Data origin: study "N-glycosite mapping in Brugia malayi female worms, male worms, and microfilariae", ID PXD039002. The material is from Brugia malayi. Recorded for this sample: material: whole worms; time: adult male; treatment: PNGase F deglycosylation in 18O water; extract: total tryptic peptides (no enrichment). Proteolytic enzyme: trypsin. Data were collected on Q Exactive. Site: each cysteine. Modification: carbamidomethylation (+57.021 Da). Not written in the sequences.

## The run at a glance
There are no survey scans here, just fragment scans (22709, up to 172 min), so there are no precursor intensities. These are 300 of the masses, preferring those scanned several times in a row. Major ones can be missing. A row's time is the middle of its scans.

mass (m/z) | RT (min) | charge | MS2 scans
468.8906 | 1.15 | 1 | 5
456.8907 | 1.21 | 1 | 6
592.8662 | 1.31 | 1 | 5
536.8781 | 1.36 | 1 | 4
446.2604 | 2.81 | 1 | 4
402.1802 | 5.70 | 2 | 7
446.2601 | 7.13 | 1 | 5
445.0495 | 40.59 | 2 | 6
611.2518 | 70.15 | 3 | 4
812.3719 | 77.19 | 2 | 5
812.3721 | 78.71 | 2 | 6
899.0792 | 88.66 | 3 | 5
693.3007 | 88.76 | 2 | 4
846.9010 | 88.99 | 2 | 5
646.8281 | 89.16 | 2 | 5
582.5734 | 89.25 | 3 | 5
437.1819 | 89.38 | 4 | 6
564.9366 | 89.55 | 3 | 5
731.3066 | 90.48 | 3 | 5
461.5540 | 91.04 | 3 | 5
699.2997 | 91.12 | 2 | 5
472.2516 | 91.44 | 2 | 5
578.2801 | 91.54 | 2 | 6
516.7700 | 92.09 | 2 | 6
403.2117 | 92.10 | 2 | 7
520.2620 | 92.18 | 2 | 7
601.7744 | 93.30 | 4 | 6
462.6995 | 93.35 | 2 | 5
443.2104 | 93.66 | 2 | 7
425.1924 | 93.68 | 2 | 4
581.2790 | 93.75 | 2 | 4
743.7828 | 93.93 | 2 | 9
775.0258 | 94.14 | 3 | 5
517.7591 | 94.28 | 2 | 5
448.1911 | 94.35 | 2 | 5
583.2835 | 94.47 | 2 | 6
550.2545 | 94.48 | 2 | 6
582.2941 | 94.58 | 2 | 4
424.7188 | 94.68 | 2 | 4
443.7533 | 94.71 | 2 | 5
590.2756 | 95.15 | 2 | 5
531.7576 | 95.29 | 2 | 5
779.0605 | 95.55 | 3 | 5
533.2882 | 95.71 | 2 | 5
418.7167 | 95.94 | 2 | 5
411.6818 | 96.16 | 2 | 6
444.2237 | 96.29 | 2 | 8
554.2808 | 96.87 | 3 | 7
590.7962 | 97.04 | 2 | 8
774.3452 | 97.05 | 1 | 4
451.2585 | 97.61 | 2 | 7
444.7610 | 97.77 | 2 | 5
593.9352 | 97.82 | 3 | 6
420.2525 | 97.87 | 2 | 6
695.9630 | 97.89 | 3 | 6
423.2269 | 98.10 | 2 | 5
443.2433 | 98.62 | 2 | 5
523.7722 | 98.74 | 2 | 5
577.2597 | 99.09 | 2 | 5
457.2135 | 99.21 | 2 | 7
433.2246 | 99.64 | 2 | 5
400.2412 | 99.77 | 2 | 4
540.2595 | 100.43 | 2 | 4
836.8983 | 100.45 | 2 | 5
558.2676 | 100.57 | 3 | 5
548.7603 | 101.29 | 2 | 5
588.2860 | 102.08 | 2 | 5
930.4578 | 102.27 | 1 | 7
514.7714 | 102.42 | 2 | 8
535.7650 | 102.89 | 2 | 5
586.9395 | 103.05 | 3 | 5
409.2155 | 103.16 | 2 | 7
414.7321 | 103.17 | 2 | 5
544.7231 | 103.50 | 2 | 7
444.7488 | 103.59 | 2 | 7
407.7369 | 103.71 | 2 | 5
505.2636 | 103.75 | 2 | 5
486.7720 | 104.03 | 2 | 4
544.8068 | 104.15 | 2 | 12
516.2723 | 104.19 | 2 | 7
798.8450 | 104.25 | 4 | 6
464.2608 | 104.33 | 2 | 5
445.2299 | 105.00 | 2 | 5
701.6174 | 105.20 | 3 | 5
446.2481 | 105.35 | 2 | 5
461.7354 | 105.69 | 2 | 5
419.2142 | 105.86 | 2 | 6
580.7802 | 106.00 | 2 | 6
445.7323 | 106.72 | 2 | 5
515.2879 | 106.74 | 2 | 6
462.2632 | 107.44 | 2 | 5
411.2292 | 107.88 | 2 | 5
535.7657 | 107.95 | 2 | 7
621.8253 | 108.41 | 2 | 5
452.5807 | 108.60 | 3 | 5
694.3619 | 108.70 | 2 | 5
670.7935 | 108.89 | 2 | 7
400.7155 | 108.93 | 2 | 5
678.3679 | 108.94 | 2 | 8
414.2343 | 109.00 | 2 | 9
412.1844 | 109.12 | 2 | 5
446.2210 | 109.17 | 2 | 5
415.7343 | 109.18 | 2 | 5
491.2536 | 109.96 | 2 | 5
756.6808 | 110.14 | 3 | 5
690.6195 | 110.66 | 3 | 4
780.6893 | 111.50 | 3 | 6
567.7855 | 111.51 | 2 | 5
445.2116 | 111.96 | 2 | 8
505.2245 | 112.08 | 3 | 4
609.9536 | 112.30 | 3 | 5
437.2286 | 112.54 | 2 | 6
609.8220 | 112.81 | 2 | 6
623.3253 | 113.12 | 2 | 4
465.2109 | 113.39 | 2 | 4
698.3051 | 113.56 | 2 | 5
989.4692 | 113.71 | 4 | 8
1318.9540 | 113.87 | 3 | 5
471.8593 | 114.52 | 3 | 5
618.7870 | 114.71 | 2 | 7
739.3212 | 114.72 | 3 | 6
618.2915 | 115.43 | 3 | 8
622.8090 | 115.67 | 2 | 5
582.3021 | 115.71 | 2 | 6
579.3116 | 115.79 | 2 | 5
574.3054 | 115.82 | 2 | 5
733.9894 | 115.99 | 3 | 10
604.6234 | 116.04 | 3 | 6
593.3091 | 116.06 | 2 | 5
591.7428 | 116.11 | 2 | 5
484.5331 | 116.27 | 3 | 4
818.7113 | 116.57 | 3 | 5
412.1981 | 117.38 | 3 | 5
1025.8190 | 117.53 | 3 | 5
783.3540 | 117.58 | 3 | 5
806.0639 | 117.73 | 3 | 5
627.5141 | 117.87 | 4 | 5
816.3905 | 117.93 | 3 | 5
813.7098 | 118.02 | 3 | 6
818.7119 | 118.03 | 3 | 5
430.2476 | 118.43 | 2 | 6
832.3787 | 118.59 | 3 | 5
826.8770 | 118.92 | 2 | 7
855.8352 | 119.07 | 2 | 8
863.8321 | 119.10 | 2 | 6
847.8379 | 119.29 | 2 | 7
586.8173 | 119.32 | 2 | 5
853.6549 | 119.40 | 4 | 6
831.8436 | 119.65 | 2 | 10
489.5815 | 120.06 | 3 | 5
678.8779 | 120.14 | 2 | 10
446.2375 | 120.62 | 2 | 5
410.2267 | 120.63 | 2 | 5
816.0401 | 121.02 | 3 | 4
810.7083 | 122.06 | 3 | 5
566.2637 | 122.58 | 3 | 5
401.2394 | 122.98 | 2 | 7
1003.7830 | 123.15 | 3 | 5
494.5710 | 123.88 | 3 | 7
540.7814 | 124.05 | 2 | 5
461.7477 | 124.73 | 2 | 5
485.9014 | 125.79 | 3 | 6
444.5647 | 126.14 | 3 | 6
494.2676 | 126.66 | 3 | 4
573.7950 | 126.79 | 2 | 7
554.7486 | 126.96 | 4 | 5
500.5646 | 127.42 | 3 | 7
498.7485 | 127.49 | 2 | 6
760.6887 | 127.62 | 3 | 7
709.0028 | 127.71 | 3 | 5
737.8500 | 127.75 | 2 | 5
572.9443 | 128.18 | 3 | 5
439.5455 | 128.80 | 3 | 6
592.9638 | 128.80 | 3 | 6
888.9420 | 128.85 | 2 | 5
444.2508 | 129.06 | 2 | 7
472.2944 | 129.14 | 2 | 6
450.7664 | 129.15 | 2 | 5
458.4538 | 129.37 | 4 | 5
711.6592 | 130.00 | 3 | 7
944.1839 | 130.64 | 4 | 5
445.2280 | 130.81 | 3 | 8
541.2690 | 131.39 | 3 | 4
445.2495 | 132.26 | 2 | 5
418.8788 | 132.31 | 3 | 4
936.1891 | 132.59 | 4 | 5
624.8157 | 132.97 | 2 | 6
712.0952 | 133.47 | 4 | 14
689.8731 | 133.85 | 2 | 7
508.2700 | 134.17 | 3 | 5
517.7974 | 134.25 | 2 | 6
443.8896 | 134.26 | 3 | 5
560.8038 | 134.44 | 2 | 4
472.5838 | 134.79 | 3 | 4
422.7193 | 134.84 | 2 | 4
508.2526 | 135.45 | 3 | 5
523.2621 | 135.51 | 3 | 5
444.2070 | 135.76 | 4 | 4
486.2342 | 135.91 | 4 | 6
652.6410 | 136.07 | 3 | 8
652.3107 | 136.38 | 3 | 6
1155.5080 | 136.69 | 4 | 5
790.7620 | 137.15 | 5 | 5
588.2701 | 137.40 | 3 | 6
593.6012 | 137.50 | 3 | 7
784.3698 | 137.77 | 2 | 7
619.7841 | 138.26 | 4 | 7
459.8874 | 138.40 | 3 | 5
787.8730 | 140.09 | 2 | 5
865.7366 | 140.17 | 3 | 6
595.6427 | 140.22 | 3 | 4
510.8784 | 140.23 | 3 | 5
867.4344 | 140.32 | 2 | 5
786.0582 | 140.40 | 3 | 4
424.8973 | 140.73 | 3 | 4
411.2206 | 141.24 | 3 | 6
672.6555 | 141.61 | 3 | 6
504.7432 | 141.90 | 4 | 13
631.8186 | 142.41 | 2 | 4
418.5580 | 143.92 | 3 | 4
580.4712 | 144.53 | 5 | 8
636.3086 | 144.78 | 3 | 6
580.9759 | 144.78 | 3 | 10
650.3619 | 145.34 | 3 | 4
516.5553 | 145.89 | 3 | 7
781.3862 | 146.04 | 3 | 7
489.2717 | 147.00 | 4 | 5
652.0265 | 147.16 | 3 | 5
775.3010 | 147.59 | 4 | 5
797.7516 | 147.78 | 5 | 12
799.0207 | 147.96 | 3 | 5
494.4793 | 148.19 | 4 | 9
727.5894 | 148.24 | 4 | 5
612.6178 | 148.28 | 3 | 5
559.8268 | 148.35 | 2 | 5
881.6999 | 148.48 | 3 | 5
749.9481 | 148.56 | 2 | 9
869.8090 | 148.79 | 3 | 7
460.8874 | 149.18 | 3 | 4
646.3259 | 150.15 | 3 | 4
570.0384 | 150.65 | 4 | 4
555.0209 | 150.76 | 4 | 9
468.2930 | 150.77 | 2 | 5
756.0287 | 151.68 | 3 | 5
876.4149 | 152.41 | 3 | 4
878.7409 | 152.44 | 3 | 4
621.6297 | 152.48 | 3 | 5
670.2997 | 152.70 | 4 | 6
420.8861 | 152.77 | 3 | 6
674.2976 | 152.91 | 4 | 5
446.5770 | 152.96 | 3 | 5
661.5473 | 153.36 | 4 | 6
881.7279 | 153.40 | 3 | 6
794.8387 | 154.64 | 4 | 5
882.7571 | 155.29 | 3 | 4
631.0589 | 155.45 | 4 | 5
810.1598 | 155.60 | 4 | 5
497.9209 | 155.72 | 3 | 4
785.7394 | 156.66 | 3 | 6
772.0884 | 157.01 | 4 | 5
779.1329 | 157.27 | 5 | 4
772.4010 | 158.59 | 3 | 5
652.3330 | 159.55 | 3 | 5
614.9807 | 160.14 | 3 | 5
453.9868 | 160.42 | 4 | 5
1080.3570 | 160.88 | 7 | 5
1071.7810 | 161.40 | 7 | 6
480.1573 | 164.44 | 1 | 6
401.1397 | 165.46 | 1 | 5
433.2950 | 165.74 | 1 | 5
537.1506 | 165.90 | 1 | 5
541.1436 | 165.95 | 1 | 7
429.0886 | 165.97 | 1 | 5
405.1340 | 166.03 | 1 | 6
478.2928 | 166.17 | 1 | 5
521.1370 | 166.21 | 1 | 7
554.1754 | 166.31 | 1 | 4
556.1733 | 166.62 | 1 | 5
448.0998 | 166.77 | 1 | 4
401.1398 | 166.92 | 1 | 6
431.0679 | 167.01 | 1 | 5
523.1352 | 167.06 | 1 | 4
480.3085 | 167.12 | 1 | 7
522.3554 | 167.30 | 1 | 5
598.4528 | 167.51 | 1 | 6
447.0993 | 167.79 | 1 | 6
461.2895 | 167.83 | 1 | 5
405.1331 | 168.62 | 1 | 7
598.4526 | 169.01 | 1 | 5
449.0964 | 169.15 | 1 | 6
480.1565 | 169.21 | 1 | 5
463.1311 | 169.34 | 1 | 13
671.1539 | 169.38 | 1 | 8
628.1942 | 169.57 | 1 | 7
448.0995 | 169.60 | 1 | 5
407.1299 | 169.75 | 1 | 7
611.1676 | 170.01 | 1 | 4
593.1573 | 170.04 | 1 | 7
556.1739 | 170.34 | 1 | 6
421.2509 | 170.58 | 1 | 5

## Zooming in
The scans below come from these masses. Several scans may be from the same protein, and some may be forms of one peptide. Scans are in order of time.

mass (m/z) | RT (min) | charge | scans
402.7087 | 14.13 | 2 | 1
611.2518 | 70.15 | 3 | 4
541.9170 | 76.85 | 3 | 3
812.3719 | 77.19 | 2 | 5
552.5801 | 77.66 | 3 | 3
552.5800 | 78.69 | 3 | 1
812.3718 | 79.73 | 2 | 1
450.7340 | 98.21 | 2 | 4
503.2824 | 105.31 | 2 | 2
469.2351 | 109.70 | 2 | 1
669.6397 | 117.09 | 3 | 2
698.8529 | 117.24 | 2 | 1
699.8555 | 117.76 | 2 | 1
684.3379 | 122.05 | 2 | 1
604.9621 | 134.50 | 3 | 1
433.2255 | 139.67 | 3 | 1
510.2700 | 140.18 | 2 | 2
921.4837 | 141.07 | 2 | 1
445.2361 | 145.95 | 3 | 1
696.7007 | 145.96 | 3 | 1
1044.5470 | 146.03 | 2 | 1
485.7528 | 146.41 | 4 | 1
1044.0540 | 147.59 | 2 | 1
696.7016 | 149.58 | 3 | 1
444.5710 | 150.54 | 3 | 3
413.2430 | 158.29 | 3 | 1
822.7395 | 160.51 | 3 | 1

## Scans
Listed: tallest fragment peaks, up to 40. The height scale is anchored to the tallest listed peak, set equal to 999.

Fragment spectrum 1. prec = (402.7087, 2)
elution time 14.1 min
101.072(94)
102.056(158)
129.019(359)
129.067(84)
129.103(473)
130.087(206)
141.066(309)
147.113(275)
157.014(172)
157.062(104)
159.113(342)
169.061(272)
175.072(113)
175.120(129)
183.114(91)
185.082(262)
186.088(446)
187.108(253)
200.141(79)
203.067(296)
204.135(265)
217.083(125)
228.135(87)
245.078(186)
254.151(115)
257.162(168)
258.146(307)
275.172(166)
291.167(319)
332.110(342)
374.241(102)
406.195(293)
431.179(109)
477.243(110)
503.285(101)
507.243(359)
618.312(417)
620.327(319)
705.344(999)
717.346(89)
Peak assignments: 147.113 -> y1+ +K, 275.172 -> y2+ +Q, 374.241 -> y3+ +V, 503.285 -> y4+ +E, 618.312 -> y5+ +D, 705.344 -> y6+ +S, 187.108 -> b2+ +VS, 431.179 -> b4+ +DE, 129.103 -> y1-H2O+, 130.087 -> y1-NH3+, 257.162 -> y2-H2O+, 258.146 -> y2-NH3+, 159.113 -> a2+, 332.110 -> internal SDE, 101.072 -> immonium Q, 102.056 -> immonium E
Ranked matches:
  VSDEVQK: 0.99
Source protein: NADH dehydrogenase [ubiquinone] iron-sulfur protein 4, mitochondrial (bma-lpd-5, A0A0I9NA81)

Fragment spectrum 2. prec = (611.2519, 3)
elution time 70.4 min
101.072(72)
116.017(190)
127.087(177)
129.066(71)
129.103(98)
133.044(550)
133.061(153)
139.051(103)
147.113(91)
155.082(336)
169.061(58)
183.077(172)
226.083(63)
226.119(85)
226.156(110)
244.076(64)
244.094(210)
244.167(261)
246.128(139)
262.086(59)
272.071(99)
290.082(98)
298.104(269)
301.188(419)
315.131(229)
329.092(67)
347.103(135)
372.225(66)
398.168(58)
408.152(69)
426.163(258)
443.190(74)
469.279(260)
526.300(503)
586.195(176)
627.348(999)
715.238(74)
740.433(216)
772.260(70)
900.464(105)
Peak assignments: 147.113 -> y1+ +K, 244.167 -> y2+ +P, 301.188 -> y3+ +G, 372.225 -> y4+ +A, 469.279 -> y5+ +P, 526.300 -> y6+ +G, 627.348 -> y7+ +T, 740.433 -> y8+ +I, 900.464 -> y9+ +C, 183.077 -> b2+ +[Gln->pyro-Glu]-QA, 298.104 -> b3+ +D, 426.163 -> b4+ +Q, 586.195 -> b5+ +C, 715.238 -> b6+ +E, 772.260 -> b7+ +G, 129.103 -> y1-H2O+, 226.156 -> y2-H2O+, 408.152 -> b4-H2O+, 155.082 -> a2+, 398.168 -> a4+, 129.066 -> internal AG, 226.119 -> internal GPA, 244.094 -> internal DQ, 262.086 -> internal CE-CO, 272.071 -> internal CE-H2O, 290.082 -> internal CE, 315.131 -> internal ADQ, 329.092 -> internal CEG-H2O, 347.103 -> internal CEG, 101.072 -> immonium Q, 133.044 -> immonium C(cam)
Ranked matches:
  [Gln->pyro-Glu]-QADQCEGCCITGPAGPK: 0.99
Source protein: Bm4605 (Bm4605, A0A0K0JFE2)

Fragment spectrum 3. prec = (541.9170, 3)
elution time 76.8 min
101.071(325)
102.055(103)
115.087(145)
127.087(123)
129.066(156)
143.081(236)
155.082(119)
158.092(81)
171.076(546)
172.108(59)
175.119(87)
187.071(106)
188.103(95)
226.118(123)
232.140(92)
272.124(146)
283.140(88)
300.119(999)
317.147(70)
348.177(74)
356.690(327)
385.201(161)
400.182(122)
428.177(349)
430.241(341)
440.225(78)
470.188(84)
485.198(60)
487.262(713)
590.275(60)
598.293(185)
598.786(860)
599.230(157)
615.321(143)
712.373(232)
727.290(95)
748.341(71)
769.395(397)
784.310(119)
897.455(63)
Peak assignments: 175.119 -> y1+ +R, 232.140 -> y2+ +G, 430.241 -> y4+ +PT, 487.262 -> y5+ +G, 615.321 -> y6+ +Q, 712.373 -> y7+ +P, 356.690 -> y7++, 769.395 -> y8+ +G, 385.201 -> y8++, 897.455 -> y9+ +Q, 598.786 -> y12++ +P[Oxidation]GE, 748.341 -> y15++ +P[Oxidation]GE, 129.066 -> b2+ +GA, 428.177 -> b5+ +P[Oxidation]GE, 727.290 -> b8+ +P[Oxidation]GE, 158.092 -> y1-NH3+, 598.293 -> y6-NH3+, 348.177 -> y7-NH3++, 440.225 -> y9-H2O++, 590.275 -> y12-NH3++, 101.071 -> a2+, 400.182 -> a5+, 127.087 -> internal GP-CO, 143.081 -> internal P[Oxidation]G-CO, 155.082 -> internal GP, 171.076 -> internal P[Oxidation]G, 187.071 -> internal GE, 226.118 -> internal PQ, 283.140 -> internal QGP, 300.119 -> internal P[Oxidation]GE, 470.188 -> internal P[Oxidation]GEP[Oxidation]G, 485.198 -> internal P[Oxidation]GEQG, 599.230 -> internal P[Oxidation]GEP[Oxidation]GE, 102.055 -> immonium E
Ranked matches:
  GAP[Oxidation]GEP[Oxidation]GEQGPQGPTGR: 0.55
  something unlisted: 0.45
Source protein: Bm4605 (Bm4605, A0A0K0JFE2), if the peptide is right

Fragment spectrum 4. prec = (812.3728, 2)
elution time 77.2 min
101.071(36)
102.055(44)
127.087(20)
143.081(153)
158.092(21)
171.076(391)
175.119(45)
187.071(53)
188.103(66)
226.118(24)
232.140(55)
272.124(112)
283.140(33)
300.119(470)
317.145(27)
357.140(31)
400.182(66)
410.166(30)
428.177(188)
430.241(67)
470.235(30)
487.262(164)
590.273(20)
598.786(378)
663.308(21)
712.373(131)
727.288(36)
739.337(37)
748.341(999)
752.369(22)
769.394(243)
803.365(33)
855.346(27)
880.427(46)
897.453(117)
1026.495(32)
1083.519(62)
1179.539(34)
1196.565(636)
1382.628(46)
Peak assignments: 175.119 -> y1+ +R, 232.140 -> y2+ +G, 430.241 -> y4+ +PT, 487.262 -> y5+ +G, 712.373 -> y7+ +PQ, 769.394 -> y8+ +G, 897.453 -> y9+ +Q, 1026.495 -> y10+ +E, 1083.519 -> y11+ +G, 1196.565 -> y12+ +P[Oxidation], 598.786 -> y12++, 663.308 -> y13++ +E, 1382.628 -> y14+ +G, 748.341 -> y15++ +P[Oxidation], 428.177 -> b5+, 727.288 -> b8+ +P[Oxidation]GE, 855.346 -> b9+ +Q, 158.092 -> y1-NH3+, 470.235 -> y5-NH3+, 752.369 -> y8-NH3+, 880.427 -> y9-NH3+, 1179.539 -> y12-NH3+, 590.273 -> y12-NH3++, 739.337 -> y15-H2O++, 410.166 -> b5-H2O+, 101.071 -> a2+, 400.182 -> a5+, 803.365 -> prec-H2O++, 143.081 -> internal P[Oxidation]G-CO, 171.076 -> internal P[Oxidation]G, 187.071 -> internal GE, 226.118 -> internal PQ, 283.140 -> internal QGP, 300.119 -> internal P[Oxidation]GE, 357.140 -> internal GEP[Oxidation]G, 102.055 -> immonium E
Ranked matches:
  GAP[Oxidation]GEP[Oxidation]GEQGPQGPTGR: 0.75
  something unlisted: 0.25
Source protein: Bm4605 (Bm4605, A0A0K0JFE2), if the peptide is right

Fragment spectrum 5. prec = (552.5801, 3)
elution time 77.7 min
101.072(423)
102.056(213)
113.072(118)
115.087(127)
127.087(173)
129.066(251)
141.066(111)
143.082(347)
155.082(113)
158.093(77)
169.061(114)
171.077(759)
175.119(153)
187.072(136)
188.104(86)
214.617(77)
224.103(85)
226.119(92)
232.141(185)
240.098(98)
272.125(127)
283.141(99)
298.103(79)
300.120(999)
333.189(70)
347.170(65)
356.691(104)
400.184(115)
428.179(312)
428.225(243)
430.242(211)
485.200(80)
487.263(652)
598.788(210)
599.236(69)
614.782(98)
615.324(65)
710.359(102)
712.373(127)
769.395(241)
Peak assignments: nothing assigned
Ranked matches: unknown

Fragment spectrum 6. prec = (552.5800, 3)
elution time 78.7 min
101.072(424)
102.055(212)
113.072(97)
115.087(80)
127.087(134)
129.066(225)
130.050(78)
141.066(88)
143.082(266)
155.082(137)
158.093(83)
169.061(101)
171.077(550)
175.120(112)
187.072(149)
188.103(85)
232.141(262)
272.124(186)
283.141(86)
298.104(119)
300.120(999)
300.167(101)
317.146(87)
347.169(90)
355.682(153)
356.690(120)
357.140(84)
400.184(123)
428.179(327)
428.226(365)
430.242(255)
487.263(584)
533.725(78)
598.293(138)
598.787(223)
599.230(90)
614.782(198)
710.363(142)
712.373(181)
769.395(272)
Peak assignments: nothing assigned
Ranked matches: unassigned

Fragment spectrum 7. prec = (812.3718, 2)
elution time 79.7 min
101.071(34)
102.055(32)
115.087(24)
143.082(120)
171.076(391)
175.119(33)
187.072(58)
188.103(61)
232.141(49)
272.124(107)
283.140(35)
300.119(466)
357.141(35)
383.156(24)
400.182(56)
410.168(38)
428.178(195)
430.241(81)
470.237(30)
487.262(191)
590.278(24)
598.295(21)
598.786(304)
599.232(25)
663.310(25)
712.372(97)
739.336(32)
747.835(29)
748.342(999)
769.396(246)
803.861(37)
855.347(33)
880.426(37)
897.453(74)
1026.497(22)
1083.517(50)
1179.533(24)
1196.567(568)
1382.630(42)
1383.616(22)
Peak assignments: 175.119 -> y1+ +R, 232.141 -> y2+ +G, 430.241 -> y4+ +PT, 487.262 -> y5+ +G, 712.372 -> y7+ +PQ, 769.396 -> y8+ +G, 897.453 -> y9+ +Q, 1026.497 -> y10+ +E, 1083.517 -> y11+ +G, 1196.567 -> y12+ +P[Oxidation], 598.786 -> y12++, 663.310 -> y13++ +E, 1382.630 -> y14+ +G, 748.342 -> y15++ +P[Oxidation], 428.178 -> b5+, 855.347 -> b9+, 470.237 -> y5-NH3+, 598.295 -> y6-NH3+, 880.426 -> y9-NH3+, 1179.533 -> y12-NH3+, 590.278 -> y12-NH3++, 739.336 -> y15-H2O++, 410.168 -> b5-H2O+, 101.071 -> a2+, 400.182 -> a5+, 803.861 -> prec-NH3++, 143.082 -> internal P[Oxidation]G-CO, 171.076 -> internal P[Oxidation]G, 187.072 -> internal GE, 283.140 -> internal QGP, 300.119 -> internal P[Oxidation]GE, 357.141 -> internal GEP[Oxidation]G, 599.232 -> internal P[Oxidation]GEP[Oxidation]GE, 102.055 -> immonium E
Ranked matches:
  GAP[Oxidation]GEP[Oxidation]GEQGPQGPTGR: 0.90
Source protein: Bm4605 (Bm4605, A0A0K0JFE2)

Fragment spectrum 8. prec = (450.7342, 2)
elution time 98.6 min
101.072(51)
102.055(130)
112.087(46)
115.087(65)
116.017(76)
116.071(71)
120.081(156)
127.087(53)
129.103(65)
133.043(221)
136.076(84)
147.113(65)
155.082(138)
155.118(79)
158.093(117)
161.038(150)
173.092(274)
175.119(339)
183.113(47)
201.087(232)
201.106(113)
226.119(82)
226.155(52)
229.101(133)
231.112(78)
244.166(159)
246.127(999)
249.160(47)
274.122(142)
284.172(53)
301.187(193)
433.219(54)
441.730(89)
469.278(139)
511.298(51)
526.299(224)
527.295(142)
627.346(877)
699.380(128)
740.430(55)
Relative to scan 2, this peptide measures about 931.28 Da lighter. Shared peaks include that scan's y1+, y2+, y3+, y5+, y6+, y7+ and y8+.
Peak assignments: 147.113 -> y1+ +K, 244.166 -> y2+ +P, 301.187 -> y3+ +G, 469.278 -> y5+ +PA, 526.299 -> y6+ +G, 627.346 -> y7+ +T, 740.430 -> y8+ +I, 274.122 -> b2+ +CI, 129.103 -> y1-H2O+, 226.155 -> y2-H2O+, 133.043 -> a1+, 246.127 -> a2+, 441.730 -> prec-H2O++, 127.087 -> internal GP-CO, 155.082 -> internal GP, 226.119 -> internal GPA
Ranked matches:
  CITGPAGPK: 0.99
Source protein: Bm4605 (Bm4605, A0A0K0JFE2)

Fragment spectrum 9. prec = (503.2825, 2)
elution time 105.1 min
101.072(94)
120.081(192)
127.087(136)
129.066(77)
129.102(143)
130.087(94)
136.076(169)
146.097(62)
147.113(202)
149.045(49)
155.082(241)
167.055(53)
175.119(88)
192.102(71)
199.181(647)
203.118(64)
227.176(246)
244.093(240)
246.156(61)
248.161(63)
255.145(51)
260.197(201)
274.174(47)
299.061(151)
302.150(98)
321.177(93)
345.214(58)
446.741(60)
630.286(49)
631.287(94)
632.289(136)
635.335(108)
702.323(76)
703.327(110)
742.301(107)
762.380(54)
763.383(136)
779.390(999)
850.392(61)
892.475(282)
Peak assignments: 147.113 -> y1+ +K, 321.177 -> y3+ +SS, 635.335 -> y6+ +SVQ, 779.390 -> y8+ +GS, 892.475 -> y9+ +L, 446.741 -> y9++, 227.176 -> b2+ +IL, 129.102 -> y1-H2O+, 130.087 -> y1-NH3+, 199.181 -> a2+, 101.072 -> immonium Q
Ranked matches:
  ILGSSVQSSK: 0.99
Source protein: T-complex protein 1 subunit theta (bma-cct-8, A0A0J9Y538)

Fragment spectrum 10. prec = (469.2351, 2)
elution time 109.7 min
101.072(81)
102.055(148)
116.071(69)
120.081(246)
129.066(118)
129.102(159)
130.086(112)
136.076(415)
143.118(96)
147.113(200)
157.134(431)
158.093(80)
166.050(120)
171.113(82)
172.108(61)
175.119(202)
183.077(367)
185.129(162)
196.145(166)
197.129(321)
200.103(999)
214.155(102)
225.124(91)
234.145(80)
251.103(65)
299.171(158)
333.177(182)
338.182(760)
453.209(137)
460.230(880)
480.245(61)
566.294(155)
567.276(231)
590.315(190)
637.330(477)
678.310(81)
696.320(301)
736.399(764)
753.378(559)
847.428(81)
Peak assignments: 147.113 -> y1+ +K, 333.177 -> y3+ +GE, 480.245 -> y4+ +F, 567.276 -> y5+ +S, 696.320 -> y6+ +E, 129.102 -> y1-H2O+, 130.086 -> y1-NH3+, 678.310 -> y6-H2O+, 225.124 -> b2-NH3+, 101.072 -> a1+, 214.155 -> a2+, 460.230 -> prec-H2O++, 102.055 -> immonium E, 120.081 -> immonium F
Ranked matches:
  QIESFGEK: 0.99
Source protein: T-complex protein 1 subunit theta (bma-cct-8, A0A0J9Y538)
Looks chimeric with: AQVAIDYR, charge 2, m/z 468.25; its peaks: 175.119 -> y1+, 200.103 -> b2+, 299.171 -> b3+, 338.182 -> y2+, 453.209 -> y3+, 566.294 -> y4+, 637.330 -> y5+, 736.399 -> y6+

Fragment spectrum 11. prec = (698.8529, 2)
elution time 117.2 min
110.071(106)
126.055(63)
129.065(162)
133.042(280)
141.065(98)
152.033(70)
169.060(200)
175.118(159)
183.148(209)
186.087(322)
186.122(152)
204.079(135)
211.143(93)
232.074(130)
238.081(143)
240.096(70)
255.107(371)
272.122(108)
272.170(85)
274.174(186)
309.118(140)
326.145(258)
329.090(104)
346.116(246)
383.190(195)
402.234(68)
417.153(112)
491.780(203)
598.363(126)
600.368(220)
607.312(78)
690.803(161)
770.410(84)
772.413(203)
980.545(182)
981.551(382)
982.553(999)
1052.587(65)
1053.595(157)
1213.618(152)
Peak assignments: 175.118 -> y1+ +R, 272.170 -> y2+ +P, 598.363 -> y5+ +VVQ, 770.410 -> y7+ +GD, 980.545 -> y9+ +PL, 186.087 -> b2+ +GQ, 346.116 -> b3+ +C, 417.153 -> b4+ +A, 169.060 -> b2-NH3+, 329.090 -> b3-NH3+, 272.122 -> internal GDV, 383.190 -> internal PLGD, 133.042 -> immonium C(cam)
Ranked matches:
  GQCAPLGDVVQPR: 0.99
Source protein: Bm7564 (Bm7564, A0A0H5SEY1)

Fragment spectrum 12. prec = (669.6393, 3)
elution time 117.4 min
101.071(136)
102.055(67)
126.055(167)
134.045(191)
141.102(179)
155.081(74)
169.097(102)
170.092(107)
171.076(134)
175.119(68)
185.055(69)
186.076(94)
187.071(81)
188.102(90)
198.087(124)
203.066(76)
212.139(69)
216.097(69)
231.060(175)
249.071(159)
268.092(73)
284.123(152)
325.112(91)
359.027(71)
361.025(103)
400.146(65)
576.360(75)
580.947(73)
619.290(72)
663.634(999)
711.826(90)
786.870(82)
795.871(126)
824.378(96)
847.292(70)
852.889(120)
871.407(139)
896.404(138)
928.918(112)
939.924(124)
Peak assignments: 134.045 -> y1+ +D, 249.071 -> y2+ +D, 847.292 -> y8+, 711.826 -> y13++, 795.871 -> y15++ +PA, 824.378 -> y16++ +G, 852.889 -> y17++ +G, 896.404 -> y18++ +S, 939.924 -> y19++ +S, 216.097 -> b2+ +QS, 231.060 -> y2-H2O+, 786.870 -> y15-H2O++, 198.087 -> b2-H2O+, 400.146 -> b5-NH3+, 871.407 -> b18-NH3++, 928.918 -> b19-NH3++, 101.071 -> a1+, 188.102 -> a2+, 663.634 -> prec-H2O+++, 141.102 -> internal PA-CO, 155.081 -> internal GP, 169.097 -> internal PA, 187.071 -> internal AD, 284.123 -> internal PAD, 576.360 -> internal PRPPK, 102.055 -> immonium E
Ranked matches:
  QSSGGPAPRPPKPADEADDD: 0.90
Source protein: T-complex protein 1 subunit theta (bma-cct-8, A0A0J9Y538)

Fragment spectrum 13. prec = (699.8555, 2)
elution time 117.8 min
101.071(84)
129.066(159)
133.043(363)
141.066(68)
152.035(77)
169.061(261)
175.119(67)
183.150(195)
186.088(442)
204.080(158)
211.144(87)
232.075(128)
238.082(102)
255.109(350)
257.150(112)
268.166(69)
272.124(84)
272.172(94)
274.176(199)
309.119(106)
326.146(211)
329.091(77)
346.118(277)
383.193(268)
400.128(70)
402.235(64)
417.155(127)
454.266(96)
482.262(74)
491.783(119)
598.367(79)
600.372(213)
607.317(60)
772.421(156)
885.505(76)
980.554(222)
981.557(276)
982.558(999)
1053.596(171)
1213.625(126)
Peak assignments: 175.119 -> y1+ +R, 272.172 -> y2+ +P, 598.367 -> y5+ +VVQ, 980.554 -> y9+, 186.088 -> b2+ +GQ, 346.118 -> b3+ +C, 417.155 -> b4+ +A, 169.061 -> b2-NH3+, 329.091 -> b3-NH3+, 400.128 -> b4-NH3+, 268.166 -> internal PLG, 272.124 -> internal GDV, 383.193 -> internal PLGD, 482.262 -> internal PLGDV, 101.071 -> immonium Q, 133.043 -> immonium C(cam), 981.557 -> y9+ isotope, 982.558 -> y9+ 2nd isotope
Ranked matches:
  GQCAPLGDVVQPR as its M+2 isotope: 0.99
Source protein: Bm7564 (Bm7564, A0A0H5SEY1)

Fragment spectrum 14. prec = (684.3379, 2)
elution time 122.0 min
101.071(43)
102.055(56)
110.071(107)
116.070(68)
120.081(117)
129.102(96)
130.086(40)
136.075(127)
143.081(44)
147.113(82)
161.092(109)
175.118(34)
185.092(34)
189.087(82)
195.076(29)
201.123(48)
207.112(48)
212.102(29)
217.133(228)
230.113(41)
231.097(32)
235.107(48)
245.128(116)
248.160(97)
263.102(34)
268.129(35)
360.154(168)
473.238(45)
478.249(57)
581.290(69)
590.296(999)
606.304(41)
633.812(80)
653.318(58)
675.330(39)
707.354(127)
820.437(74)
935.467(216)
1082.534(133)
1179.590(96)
Peak assignments: 147.113 -> y1+ +K, 248.160 -> y2+ +T, 478.249 -> y4+ +TE, 606.304 -> y5+ +Q, 707.354 -> y6+ +T, 820.437 -> y7+ +L, 935.467 -> y8+ +D, 1082.534 -> y9+ +F, 1179.590 -> y10+ +P, 590.296 -> y10++, 633.812 -> y11++ +S, 189.087 -> b2+ +TS, 129.102 -> y1-H2O+, 130.086 -> y1-NH3+, 581.290 -> y10-H2O++, 268.129 -> b3-H2O+, 161.092 -> a2+, 675.330 -> prec-H2O++, 185.092 -> internal SP, 212.102 -> internal TQ-H2O, 217.133 -> internal PF-CO, 230.113 -> internal TQ, 231.097 -> internal TE, 235.107 -> internal FD-CO, 245.128 -> internal PF, 263.102 -> internal FD, 360.154 -> internal PFD, 473.238 -> internal PFDL, 101.071 -> immonium Q, 102.055 -> immonium E, 120.081 -> immonium F
Ranked matches:
  TSPFDLTQTETK: 0.99
Source protein: T-complex protein 1 subunit theta (bma-cct-8, A0A0J9Y538)

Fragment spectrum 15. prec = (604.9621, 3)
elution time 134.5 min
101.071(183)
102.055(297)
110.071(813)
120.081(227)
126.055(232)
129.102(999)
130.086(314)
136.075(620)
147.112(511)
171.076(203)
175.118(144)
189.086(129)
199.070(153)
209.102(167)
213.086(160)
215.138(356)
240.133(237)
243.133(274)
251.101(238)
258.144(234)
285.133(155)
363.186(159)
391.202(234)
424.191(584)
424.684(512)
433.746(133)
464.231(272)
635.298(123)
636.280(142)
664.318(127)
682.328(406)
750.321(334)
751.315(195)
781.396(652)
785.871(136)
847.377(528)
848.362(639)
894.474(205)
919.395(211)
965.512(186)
Peak assignments: 147.112 -> y1+ +K, 363.186 -> y3+ +SE, 464.231 -> y4+ +T, 636.280 -> y6+ +GD, 751.315 -> y7+ +D, 848.362 -> y8+ +P, 424.684 -> y8++, 919.395 -> y9+ +A, 682.328 -> b6+, 781.396 -> b7+ +V, 391.202 -> b7++, 894.474 -> b8+ +I, 965.512 -> b9+ +A, 129.102 -> y1-H2O+, 130.086 -> y1-NH3+, 258.144 -> y2-H2O+, 664.318 -> b6-H2O+, 171.076 -> internal TS-H2O, 189.086 -> internal TS, 209.102 -> internal HA, 213.086 -> internal PD, 285.133 -> internal FH, 101.071 -> immonium Q, 102.055 -> immonium E, 110.071 -> immonium H, 120.081 -> immonium F
Ranked matches:
  TPFHAQVIAPDGDTSEK: 0.99
Source protein: Bm7564 (Bm7564, A0A0H5SEY1) (or a close relative)

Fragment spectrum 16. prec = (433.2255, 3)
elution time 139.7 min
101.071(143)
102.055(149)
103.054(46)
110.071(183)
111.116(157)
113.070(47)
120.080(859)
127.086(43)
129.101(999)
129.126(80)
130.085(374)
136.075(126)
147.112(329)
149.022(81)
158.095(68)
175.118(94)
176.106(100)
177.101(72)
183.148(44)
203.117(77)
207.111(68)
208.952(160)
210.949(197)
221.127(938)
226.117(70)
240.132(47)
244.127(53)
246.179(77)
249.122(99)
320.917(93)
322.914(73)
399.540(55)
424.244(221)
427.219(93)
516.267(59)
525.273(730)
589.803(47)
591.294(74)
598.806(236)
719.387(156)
Peak assignments: 147.112 -> y1+ +K, 246.179 -> y2+ +V, 591.294 -> y5+ +EES, 719.387 -> y6+ +K, 424.244 -> y7++ +K, 525.273 -> y9++ +SD, 598.806 -> y10++ +F, 399.540 -> y10+++, 249.122 -> b2+ +TF, 129.101 -> y1-H2O+, 130.085 -> y1-NH3+, 516.267 -> y9-H2O++, 589.803 -> y10-H2O++, 221.127 -> a2+, 427.219 -> prec-H2O+++, 244.127 -> internal DK, 102.055 -> immonium E, 120.080 -> immonium F
Ranked matches:
  TFSDKKEESVK: 0.99
Source protein: Bm7564 (Bm7564, A0A0H5SEY1)

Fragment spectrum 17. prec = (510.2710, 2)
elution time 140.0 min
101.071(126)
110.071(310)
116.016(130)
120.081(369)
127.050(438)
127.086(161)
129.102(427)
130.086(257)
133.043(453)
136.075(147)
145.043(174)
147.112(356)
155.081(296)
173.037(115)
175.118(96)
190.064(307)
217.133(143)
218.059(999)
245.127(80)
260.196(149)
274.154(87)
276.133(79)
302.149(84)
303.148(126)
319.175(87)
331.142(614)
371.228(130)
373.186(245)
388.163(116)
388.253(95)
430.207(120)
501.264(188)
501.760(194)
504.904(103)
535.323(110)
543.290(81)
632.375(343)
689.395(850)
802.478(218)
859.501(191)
Peak assignments: 147.112 -> y1+ +K, 260.196 -> y2+ +I, 388.253 -> y3+ +Q, 535.323 -> y4+ +F, 632.375 -> y5+ +P, 689.395 -> y6+ +G, 802.478 -> y7+ +L, 859.501 -> y8+ +G, 218.059 -> b2+ +CG, 331.142 -> b3+ +L, 388.163 -> b4+ +G, 129.102 -> y1-H2O+, 130.086 -> y1-NH3+, 371.228 -> y3-NH3+, 133.043 -> a1+, 190.064 -> a2+, 303.148 -> a3+, 501.264 -> prec-H2O++, 501.760 -> prec-NH3++, 127.086 -> internal GP-CO, 155.081 -> internal GP, 217.133 -> internal PF-CO, 245.127 -> internal PF, 276.133 -> internal FQ, 302.149 -> internal GPF, 373.186 -> internal PFQ, 430.207 -> internal GPFQ, 101.071 -> immonium Q, 120.081 -> immonium F
Ranked matches:
  CGLGPFQIK: 0.99
Source protein: Bm7564 (Bm7564, A0A0H5SEY1)

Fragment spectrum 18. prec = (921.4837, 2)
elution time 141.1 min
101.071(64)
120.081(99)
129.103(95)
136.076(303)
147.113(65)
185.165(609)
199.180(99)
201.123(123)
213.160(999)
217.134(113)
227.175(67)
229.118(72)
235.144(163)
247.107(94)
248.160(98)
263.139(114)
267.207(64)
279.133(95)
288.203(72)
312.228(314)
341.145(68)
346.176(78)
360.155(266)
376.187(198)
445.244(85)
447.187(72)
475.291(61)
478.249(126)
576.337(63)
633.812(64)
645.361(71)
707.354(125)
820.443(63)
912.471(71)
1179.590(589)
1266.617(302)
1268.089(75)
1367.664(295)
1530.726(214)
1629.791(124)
Compared with scan 14, this peptide measures about 474.29 Da heavier. Shared peaks include scan 14's y1+, y2+, y4+, y6+, y7+, y10+ and y11++.
Peak assignments: 147.113 -> y1+ +K, 248.160 -> y2+ +T, 478.249 -> y4+ +TE, 707.354 -> y6+ +TQ, 820.443 -> y7+ +L, 1179.590 -> y10+ +PFD, 1266.617 -> y11+ +S, 633.812 -> y11++, 1367.664 -> y12+ +T, 1530.726 -> y13+ +Y, 1629.791 -> y14+ +V, 213.160 -> b2+ +IV, 312.228 -> b3+ +V, 475.291 -> b4+ +Y, 576.337 -> b5+ +T, 129.103 -> y1-H2O+, 645.361 -> b6-H2O+, 185.165 -> a2+, 912.471 -> prec-H2O++, 201.123 -> internal DL-CO, 229.118 -> internal DL, 235.144 -> internal VY-CO, 263.139 -> internal VY, 360.155 -> internal PFD, 376.187 -> internal FDL, 447.187 -> internal SPFD, 101.071 -> immonium Q, 120.081 -> immonium F, 136.076 -> immonium Y
Ranked matches:
  IVVYTSPFDLTQTETK: 0.99
Source protein: T-complex protein 1 subunit theta (bma-cct-8, A0A0J9Y538)

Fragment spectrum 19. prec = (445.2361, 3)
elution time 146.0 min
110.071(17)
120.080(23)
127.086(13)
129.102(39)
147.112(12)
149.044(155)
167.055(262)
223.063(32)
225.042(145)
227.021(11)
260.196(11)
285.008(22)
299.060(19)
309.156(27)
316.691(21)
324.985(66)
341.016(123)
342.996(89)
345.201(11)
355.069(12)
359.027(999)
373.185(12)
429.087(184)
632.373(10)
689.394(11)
Relative to scan 17, the neutral mass is about 314.16 Da heavier. Shared peaks include that scan's y1+, y2+, y5+ and y6+.
Peak assignments: 147.112 -> y1+ +K, 260.196 -> y2+ +I, 632.373 -> y5+ +PFQ, 316.691 -> y5++, 689.394 -> y6+ +G, 345.201 -> y6++, 129.102 -> y1-H2O+, 120.080 -> immonium F
Ranked matches:
  ADKCGLGPFQIK: 0.90
Source protein: Bm7564 (Bm7564, A0A0H5SEY1)

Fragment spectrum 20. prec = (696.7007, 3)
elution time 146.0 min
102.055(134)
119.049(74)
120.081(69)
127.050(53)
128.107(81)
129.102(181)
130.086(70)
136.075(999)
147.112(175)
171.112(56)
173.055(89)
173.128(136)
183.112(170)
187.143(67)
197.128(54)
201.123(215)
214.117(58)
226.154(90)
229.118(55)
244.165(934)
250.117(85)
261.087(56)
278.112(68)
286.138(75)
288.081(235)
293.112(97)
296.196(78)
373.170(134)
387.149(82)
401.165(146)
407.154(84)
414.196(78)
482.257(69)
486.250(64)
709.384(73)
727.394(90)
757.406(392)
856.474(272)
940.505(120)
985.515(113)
Peak assignments: 147.112 -> y1+ +K, 244.165 -> y2+ +P, 757.406 -> y7+, 856.474 -> y8+ +V, 985.515 -> y9+ +E, 201.123 -> b2+ +VT, 486.250 -> b5+ +LN[Deamidated]G, 727.394 -> b8+ +IGA, 940.505 -> b10+ +VN, 129.102 -> y1-H2O+, 130.086 -> y1-NH3+, 226.154 -> y2-H2O+, 183.112 -> b2-H2O+, 296.196 -> b3-H2O+, 709.384 -> b8-H2O+, 173.128 -> a2+, 171.112 -> internal GI, 173.055 -> internal N[Deamidated]G, 214.117 -> internal VN, 229.118 -> internal LN[Deamidated], 250.117 -> internal NY-CO, 278.112 -> internal NY, 286.138 -> internal LN[Deamidated]G, 288.081 -> internal GDD, 293.112 -> internal YE, 387.149 -> internal VGDD, 401.165 -> internal EVGD, 407.154 -> internal NYE, 102.055 -> immonium E, 136.075 -> immonium Y
Ranked matches:
  VTLN[Deamidated]GIGAVNYEVGDDLIPK: 0.85
  something unlisted: 0.15
Source protein: Bm7564 (Bm7564, A0A0H5SEY1)

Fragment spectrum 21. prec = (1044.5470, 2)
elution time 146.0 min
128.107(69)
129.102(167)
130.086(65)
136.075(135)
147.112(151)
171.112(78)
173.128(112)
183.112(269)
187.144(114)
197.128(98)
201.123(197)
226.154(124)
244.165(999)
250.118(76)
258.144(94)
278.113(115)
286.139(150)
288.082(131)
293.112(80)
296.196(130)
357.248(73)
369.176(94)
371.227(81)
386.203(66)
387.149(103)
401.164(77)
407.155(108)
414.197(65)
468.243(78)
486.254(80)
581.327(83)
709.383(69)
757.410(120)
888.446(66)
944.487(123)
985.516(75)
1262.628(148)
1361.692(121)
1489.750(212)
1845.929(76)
Same neutral mass as scan 20, at another charge and at about the same time. Shared peaks include scan 20's b2+, b5+, y1+, y2+, y7+ and y9+.
Peak assignments: 147.112 -> y1+ +K, 244.165 -> y2+ +P, 357.248 -> y3+ +I, 757.410 -> y7+, 985.516 -> y9+ +EV, 1262.628 -> y11+ +NY, 1361.692 -> y12+ +V, 1489.750 -> y14+ +GA, 944.487 -> y18++, 201.123 -> b2+ +VT, 486.254 -> b5+ +LN[Deamidated]G, 129.102 -> y1-H2O+, 130.086 -> y1-NH3+, 226.154 -> y2-H2O+, 183.112 -> b2-H2O+, 296.196 -> b3-H2O+, 468.243 -> b5-H2O+, 581.327 -> b6-H2O+, 709.383 -> b8-H2O+, 173.128 -> a2+, 171.112 -> internal GI, 250.118 -> internal NY-CO, 278.113 -> internal NY, 286.139 -> internal LN[Deamidated]G, 288.082 -> internal GDD, 293.112 -> internal YE, 387.149 -> internal VGDD, 401.164 -> internal EVGD, 407.155 -> internal NYE, 136.075 -> immonium Y
Ranked matches:
  VTLN[Deamidated]GIGAVNYEVGDDLIPK: 0.95
Source protein: Bm7564 (Bm7564, A0A0H5SEY1)

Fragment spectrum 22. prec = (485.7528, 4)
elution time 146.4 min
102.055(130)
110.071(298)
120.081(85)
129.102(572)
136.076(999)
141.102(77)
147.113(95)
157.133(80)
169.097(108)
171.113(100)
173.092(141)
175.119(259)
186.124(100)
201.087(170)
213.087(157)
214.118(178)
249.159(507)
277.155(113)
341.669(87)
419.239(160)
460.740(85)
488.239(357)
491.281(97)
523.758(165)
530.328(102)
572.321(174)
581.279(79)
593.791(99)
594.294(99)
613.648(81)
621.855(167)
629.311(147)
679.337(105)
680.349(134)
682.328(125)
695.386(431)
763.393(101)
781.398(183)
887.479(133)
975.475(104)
Peak assignments: 147.113 -> y1+ +K, 491.281 -> y4+ +SEK, 763.393 -> y7+ +GNT, 975.475 -> y9+ +PD, 488.239 -> y9++, 523.758 -> y10++ +A, 613.648 -> y17+++, 682.328 -> b6+, 341.669 -> b6++, 781.398 -> b7+ +V, 129.102 -> y1-H2O+, 171.113 -> a2+, 581.279 -> internal PFHAQ, 680.349 -> internal PFHAQV, 102.055 -> immonium E, 110.071 -> immonium H, 120.081 -> immonium F
Ranked matches:
  TPFHAQVIAPDGNTSEKK: 0.90
Source protein: Bm7564 (Bm7564, A0A0H5SEY1)

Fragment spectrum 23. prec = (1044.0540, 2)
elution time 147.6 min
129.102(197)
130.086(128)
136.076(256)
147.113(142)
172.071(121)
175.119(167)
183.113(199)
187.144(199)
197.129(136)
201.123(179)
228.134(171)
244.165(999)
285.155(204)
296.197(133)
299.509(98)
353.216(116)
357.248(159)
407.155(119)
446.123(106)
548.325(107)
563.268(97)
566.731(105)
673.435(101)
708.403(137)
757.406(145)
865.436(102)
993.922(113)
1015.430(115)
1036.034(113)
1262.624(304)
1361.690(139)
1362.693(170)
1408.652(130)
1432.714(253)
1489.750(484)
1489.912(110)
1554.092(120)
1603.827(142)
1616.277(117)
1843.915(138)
Relative to scan 21, the neutral mass is about 0.99 Da lighter. The peaks in common include scan 21's b2+, y1+, y2+, y3+, y7+, y11+, y12+ and y14+.
Peak assignments: 147.113 -> y1+ +K, 244.165 -> y2+ +P, 357.248 -> y3+ +I, 757.406 -> y7+, 1262.624 -> y11+, 1361.690 -> y12+ +V, 1432.714 -> y13+ +A, 1489.750 -> y14+ +G, 201.123 -> b2+ +VT, 129.102 -> y1-H2O+, 130.086 -> y1-NH3+, 183.113 -> b2-H2O+, 296.197 -> b3-H2O+, 708.403 -> b8-H2O+, 172.071 -> internal NG, 228.134 -> internal LN, 285.155 -> internal LNG, 407.155 -> internal NYE, 136.076 -> immonium Y, 1362.693 -> y12+ isotope
Ranked matches:
  VTLNGIGAVNYEVGDDLIPK: 0.90
Source protein: Bm7564 (Bm7564, A0A0H5SEY1)

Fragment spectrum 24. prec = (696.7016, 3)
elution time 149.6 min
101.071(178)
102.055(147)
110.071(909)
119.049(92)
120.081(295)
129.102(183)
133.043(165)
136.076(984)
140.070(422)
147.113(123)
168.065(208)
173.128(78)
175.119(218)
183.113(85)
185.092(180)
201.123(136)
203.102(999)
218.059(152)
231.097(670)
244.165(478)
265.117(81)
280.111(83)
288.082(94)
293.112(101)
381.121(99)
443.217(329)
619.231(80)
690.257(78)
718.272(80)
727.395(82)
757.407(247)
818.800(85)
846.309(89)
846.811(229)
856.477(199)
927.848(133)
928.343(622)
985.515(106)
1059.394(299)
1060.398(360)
The same precursor as scan 20, but 4 min later. Recurring here: that scan's b2+, b8+, y1+, y2+, y7+, y8+ and y9+.
Peak assignments: 147.113 -> y1+ +K, 244.165 -> y2+ +P, 757.407 -> y7+, 856.477 -> y8+ +V, 985.515 -> y9+ +E, 201.123 -> b2+ +VT, 727.395 -> b8+, 129.102 -> y1-H2O+, 183.113 -> b2-H2O+, 173.128 -> a2+, 288.082 -> internal GDD, 102.055 -> immonium E, 136.076 -> immonium Y
Ranked matches:
  VTLN[Deamidated]GIGAVNYEVGDDLIPK: 0.80
  something unlisted: 0.20
Source protein: Bm7564 (Bm7564, A0A0H5SEY1), if the peptide is right

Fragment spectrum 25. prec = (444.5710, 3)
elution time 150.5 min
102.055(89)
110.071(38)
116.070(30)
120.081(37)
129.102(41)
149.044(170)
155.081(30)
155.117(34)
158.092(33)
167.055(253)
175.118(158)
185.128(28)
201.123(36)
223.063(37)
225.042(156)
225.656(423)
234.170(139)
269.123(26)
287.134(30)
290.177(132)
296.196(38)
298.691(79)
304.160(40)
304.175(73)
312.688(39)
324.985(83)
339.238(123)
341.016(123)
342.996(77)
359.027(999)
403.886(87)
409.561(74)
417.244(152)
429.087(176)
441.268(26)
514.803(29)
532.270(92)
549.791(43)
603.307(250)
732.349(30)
Peak assignments: nothing assigned
Ranked matches: no peptide assigned

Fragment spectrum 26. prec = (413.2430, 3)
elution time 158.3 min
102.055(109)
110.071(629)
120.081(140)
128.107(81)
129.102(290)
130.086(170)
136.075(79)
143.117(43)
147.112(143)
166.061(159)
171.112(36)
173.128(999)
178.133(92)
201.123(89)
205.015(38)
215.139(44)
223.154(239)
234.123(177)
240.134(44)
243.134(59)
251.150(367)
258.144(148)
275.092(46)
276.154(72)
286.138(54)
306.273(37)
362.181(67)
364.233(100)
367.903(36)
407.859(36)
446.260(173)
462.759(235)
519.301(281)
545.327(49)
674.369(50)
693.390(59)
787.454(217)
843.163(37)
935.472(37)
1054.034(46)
Peak assignments: 147.112 -> y1+ +K, 276.154 -> y2+ +E, 446.260 -> y4+ +GL, 545.327 -> y5+ +V, 674.369 -> y6+ +E, 787.454 -> y7+ +L, 462.759 -> y8++ +H, 519.301 -> y9++ +L, 201.123 -> b2+ +SL, 693.390 -> b6+, 129.102 -> y1-H2O+, 130.086 -> y1-NH3+, 258.144 -> y2-H2O+, 173.128 -> a2+, 143.117 -> internal GL-CO, 171.112 -> internal GL, 215.139 -> internal LE-CO, 223.154 -> internal LH-CO, 243.134 -> internal LE, 251.150 -> internal LH, 286.138 -> internal EVG, 364.233 -> internal LLH, 102.055 -> immonium E, 110.071 -> immonium H
Ranked matches:
  SLLHLEVGLEK: 0.99
Source protein: Bm6557 (bma-edc-4, A0A0H5S4G7)

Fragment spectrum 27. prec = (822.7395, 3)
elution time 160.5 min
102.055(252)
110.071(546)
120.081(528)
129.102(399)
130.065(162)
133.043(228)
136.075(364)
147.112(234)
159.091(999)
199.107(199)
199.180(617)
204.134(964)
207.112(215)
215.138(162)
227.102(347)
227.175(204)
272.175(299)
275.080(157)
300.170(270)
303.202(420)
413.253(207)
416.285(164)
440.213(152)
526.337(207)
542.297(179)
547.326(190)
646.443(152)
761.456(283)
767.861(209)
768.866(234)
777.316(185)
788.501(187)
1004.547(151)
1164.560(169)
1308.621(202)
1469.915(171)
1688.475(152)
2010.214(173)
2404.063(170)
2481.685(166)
Peak assignments: 147.112 -> y1+ +K, 204.134 -> y2+ +G, 303.202 -> y3+ +V, 416.285 -> y4+ +L, 547.326 -> y5+ +M, 761.456 -> y7+ +TI, 1004.547 -> y9+ +NE, 1308.621 -> y12+ +GSC, 767.861 -> y14++ +PE, 227.175 -> b2+ +LI, 413.253 -> b3+ +W, 526.337 -> b4+ +L, 129.102 -> y1-H2O+, 199.180 -> a2+, 199.107 -> internal PE-CO, 215.138 -> internal TI, 227.102 -> internal PE, 272.175 -> internal IW-CO, 275.080 -> internal CN, 300.170 -> internal IW, 542.297 -> internal IWLE, 102.055 -> immonium E, 133.043 -> immonium C(cam), 136.075 -> immonium Y, 159.091 -> immonium W
Ranked matches:
  LIWLEYNPEGSCNETIMLVGK: 0.99
Source protein: Cytosol aminopeptidase domain-containing protein (Bma-lap-2, A0A4E9FSX9)

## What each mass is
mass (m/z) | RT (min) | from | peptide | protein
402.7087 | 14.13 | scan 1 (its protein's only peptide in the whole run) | VSDEVQK | bma-lpd-5 (rests on one peptide)
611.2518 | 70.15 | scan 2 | [Gln->pyro-Glu]-QADQCEGCCITGPAGPK | Bm4605 (A0A0K0JFE2)
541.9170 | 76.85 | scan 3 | GAP[Oxidation]GEP[Oxidation]GEQGPQGPTGR (uncertain) | Bm4605 (A0A0K0JFE2), if the peptide is right
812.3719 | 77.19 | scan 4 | GAP[Oxidation]GEP[Oxidation]GEQGPQGPTGR (uncertain) | Bm4605 (A0A0K0JFE2), if the peptide is right
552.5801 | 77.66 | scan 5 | unknown | -
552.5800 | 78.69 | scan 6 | unknown | -
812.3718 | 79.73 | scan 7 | GAP[Oxidation]GEP[Oxidation]GEQGPQGPTGR | Bm4605 (A0A0K0JFE2)
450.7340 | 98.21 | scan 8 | CITGPAGPK | Bm4605 (A0A0K0JFE2)
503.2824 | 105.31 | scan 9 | ILGSSVQSSK | bma-cct-8
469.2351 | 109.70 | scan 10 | QIESFGEK | bma-cct-8
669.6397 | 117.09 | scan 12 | QSSGGPAPRPPKPADEADDD | bma-cct-8
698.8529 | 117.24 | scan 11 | GQCAPLGDVVQPR | Bm7564 (A0A0H5SEY1)
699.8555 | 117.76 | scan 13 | GQCAPLGDVVQPR as its M+2 isotope | Bm7564 (A0A0H5SEY1)
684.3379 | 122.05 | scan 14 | TSPFDLTQTETK | bma-cct-8
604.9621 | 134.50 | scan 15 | TPFHAQVIAPDGDTSEK | Bm7564 (A0A0H5SEY1) (or a close relative)
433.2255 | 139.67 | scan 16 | TFSDKKEESVK | Bm7564 (A0A0H5SEY1)
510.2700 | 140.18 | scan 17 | CGLGPFQIK | Bm7564 (A0A0H5SEY1)
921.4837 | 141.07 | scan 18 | IVVYTSPFDLTQTETK | bma-cct-8
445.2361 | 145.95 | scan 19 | ADKCGLGPFQIK | Bm7564 (A0A0H5SEY1)
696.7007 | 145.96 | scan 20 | VTLN[Deamidated]GIGAVNYEVGDDLIPK | Bm7564 (A0A0H5SEY1)
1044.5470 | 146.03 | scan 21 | VTLN[Deamidated]GIGAVNYEVGDDLIPK | Bm7564 (A0A0H5SEY1)
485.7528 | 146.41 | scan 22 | TPFHAQVIAPDGNTSEKK | Bm7564 (A0A0H5SEY1)
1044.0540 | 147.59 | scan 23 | VTLNGIGAVNYEVGDDLIPK | Bm7564 (A0A0H5SEY1)
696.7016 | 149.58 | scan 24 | VTLN[Deamidated]GIGAVNYEVGDDLIPK (uncertain) | Bm7564 (A0A0H5SEY1), if the peptide is right
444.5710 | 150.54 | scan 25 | unknown | -
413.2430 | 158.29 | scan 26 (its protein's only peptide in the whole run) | SLLHLEVGLEK | bma-edc-4 (rests on one peptide)
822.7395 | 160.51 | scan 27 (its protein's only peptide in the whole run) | LIWLEYNPEGSCNETIMLVGK | Bma-lap-2 (rests on one peptide)

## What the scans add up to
- Scans 2, 7 and 8: 3 peptides of Bm4605 (Bm4605, A0A0K0JFE2). These scans cover residues 81-97 and 205-221 of its 288 residues. Scans 3 and 4 may belong here too.
- Scans 9, 10, 12, 14 and 18: 5 peptides of T-complex protein 1 subunit theta (bma-cct-8, A0A0J9Y538). These scans cover residues 207-216, 239-254, 422-429 and 527-546 of its 546 residues.
- Scans 11, 13, 15, 16, 17, 19, 20, 21, 22 and 23: 7 peptides of Bm7564 (Bm7564, A0A0H5SEY1). These scans cover residues 35-52, 66-108 and 119-131 of its 139 residues. 1 of the peptides could also come from a close relative. Scan 24 may belong here too.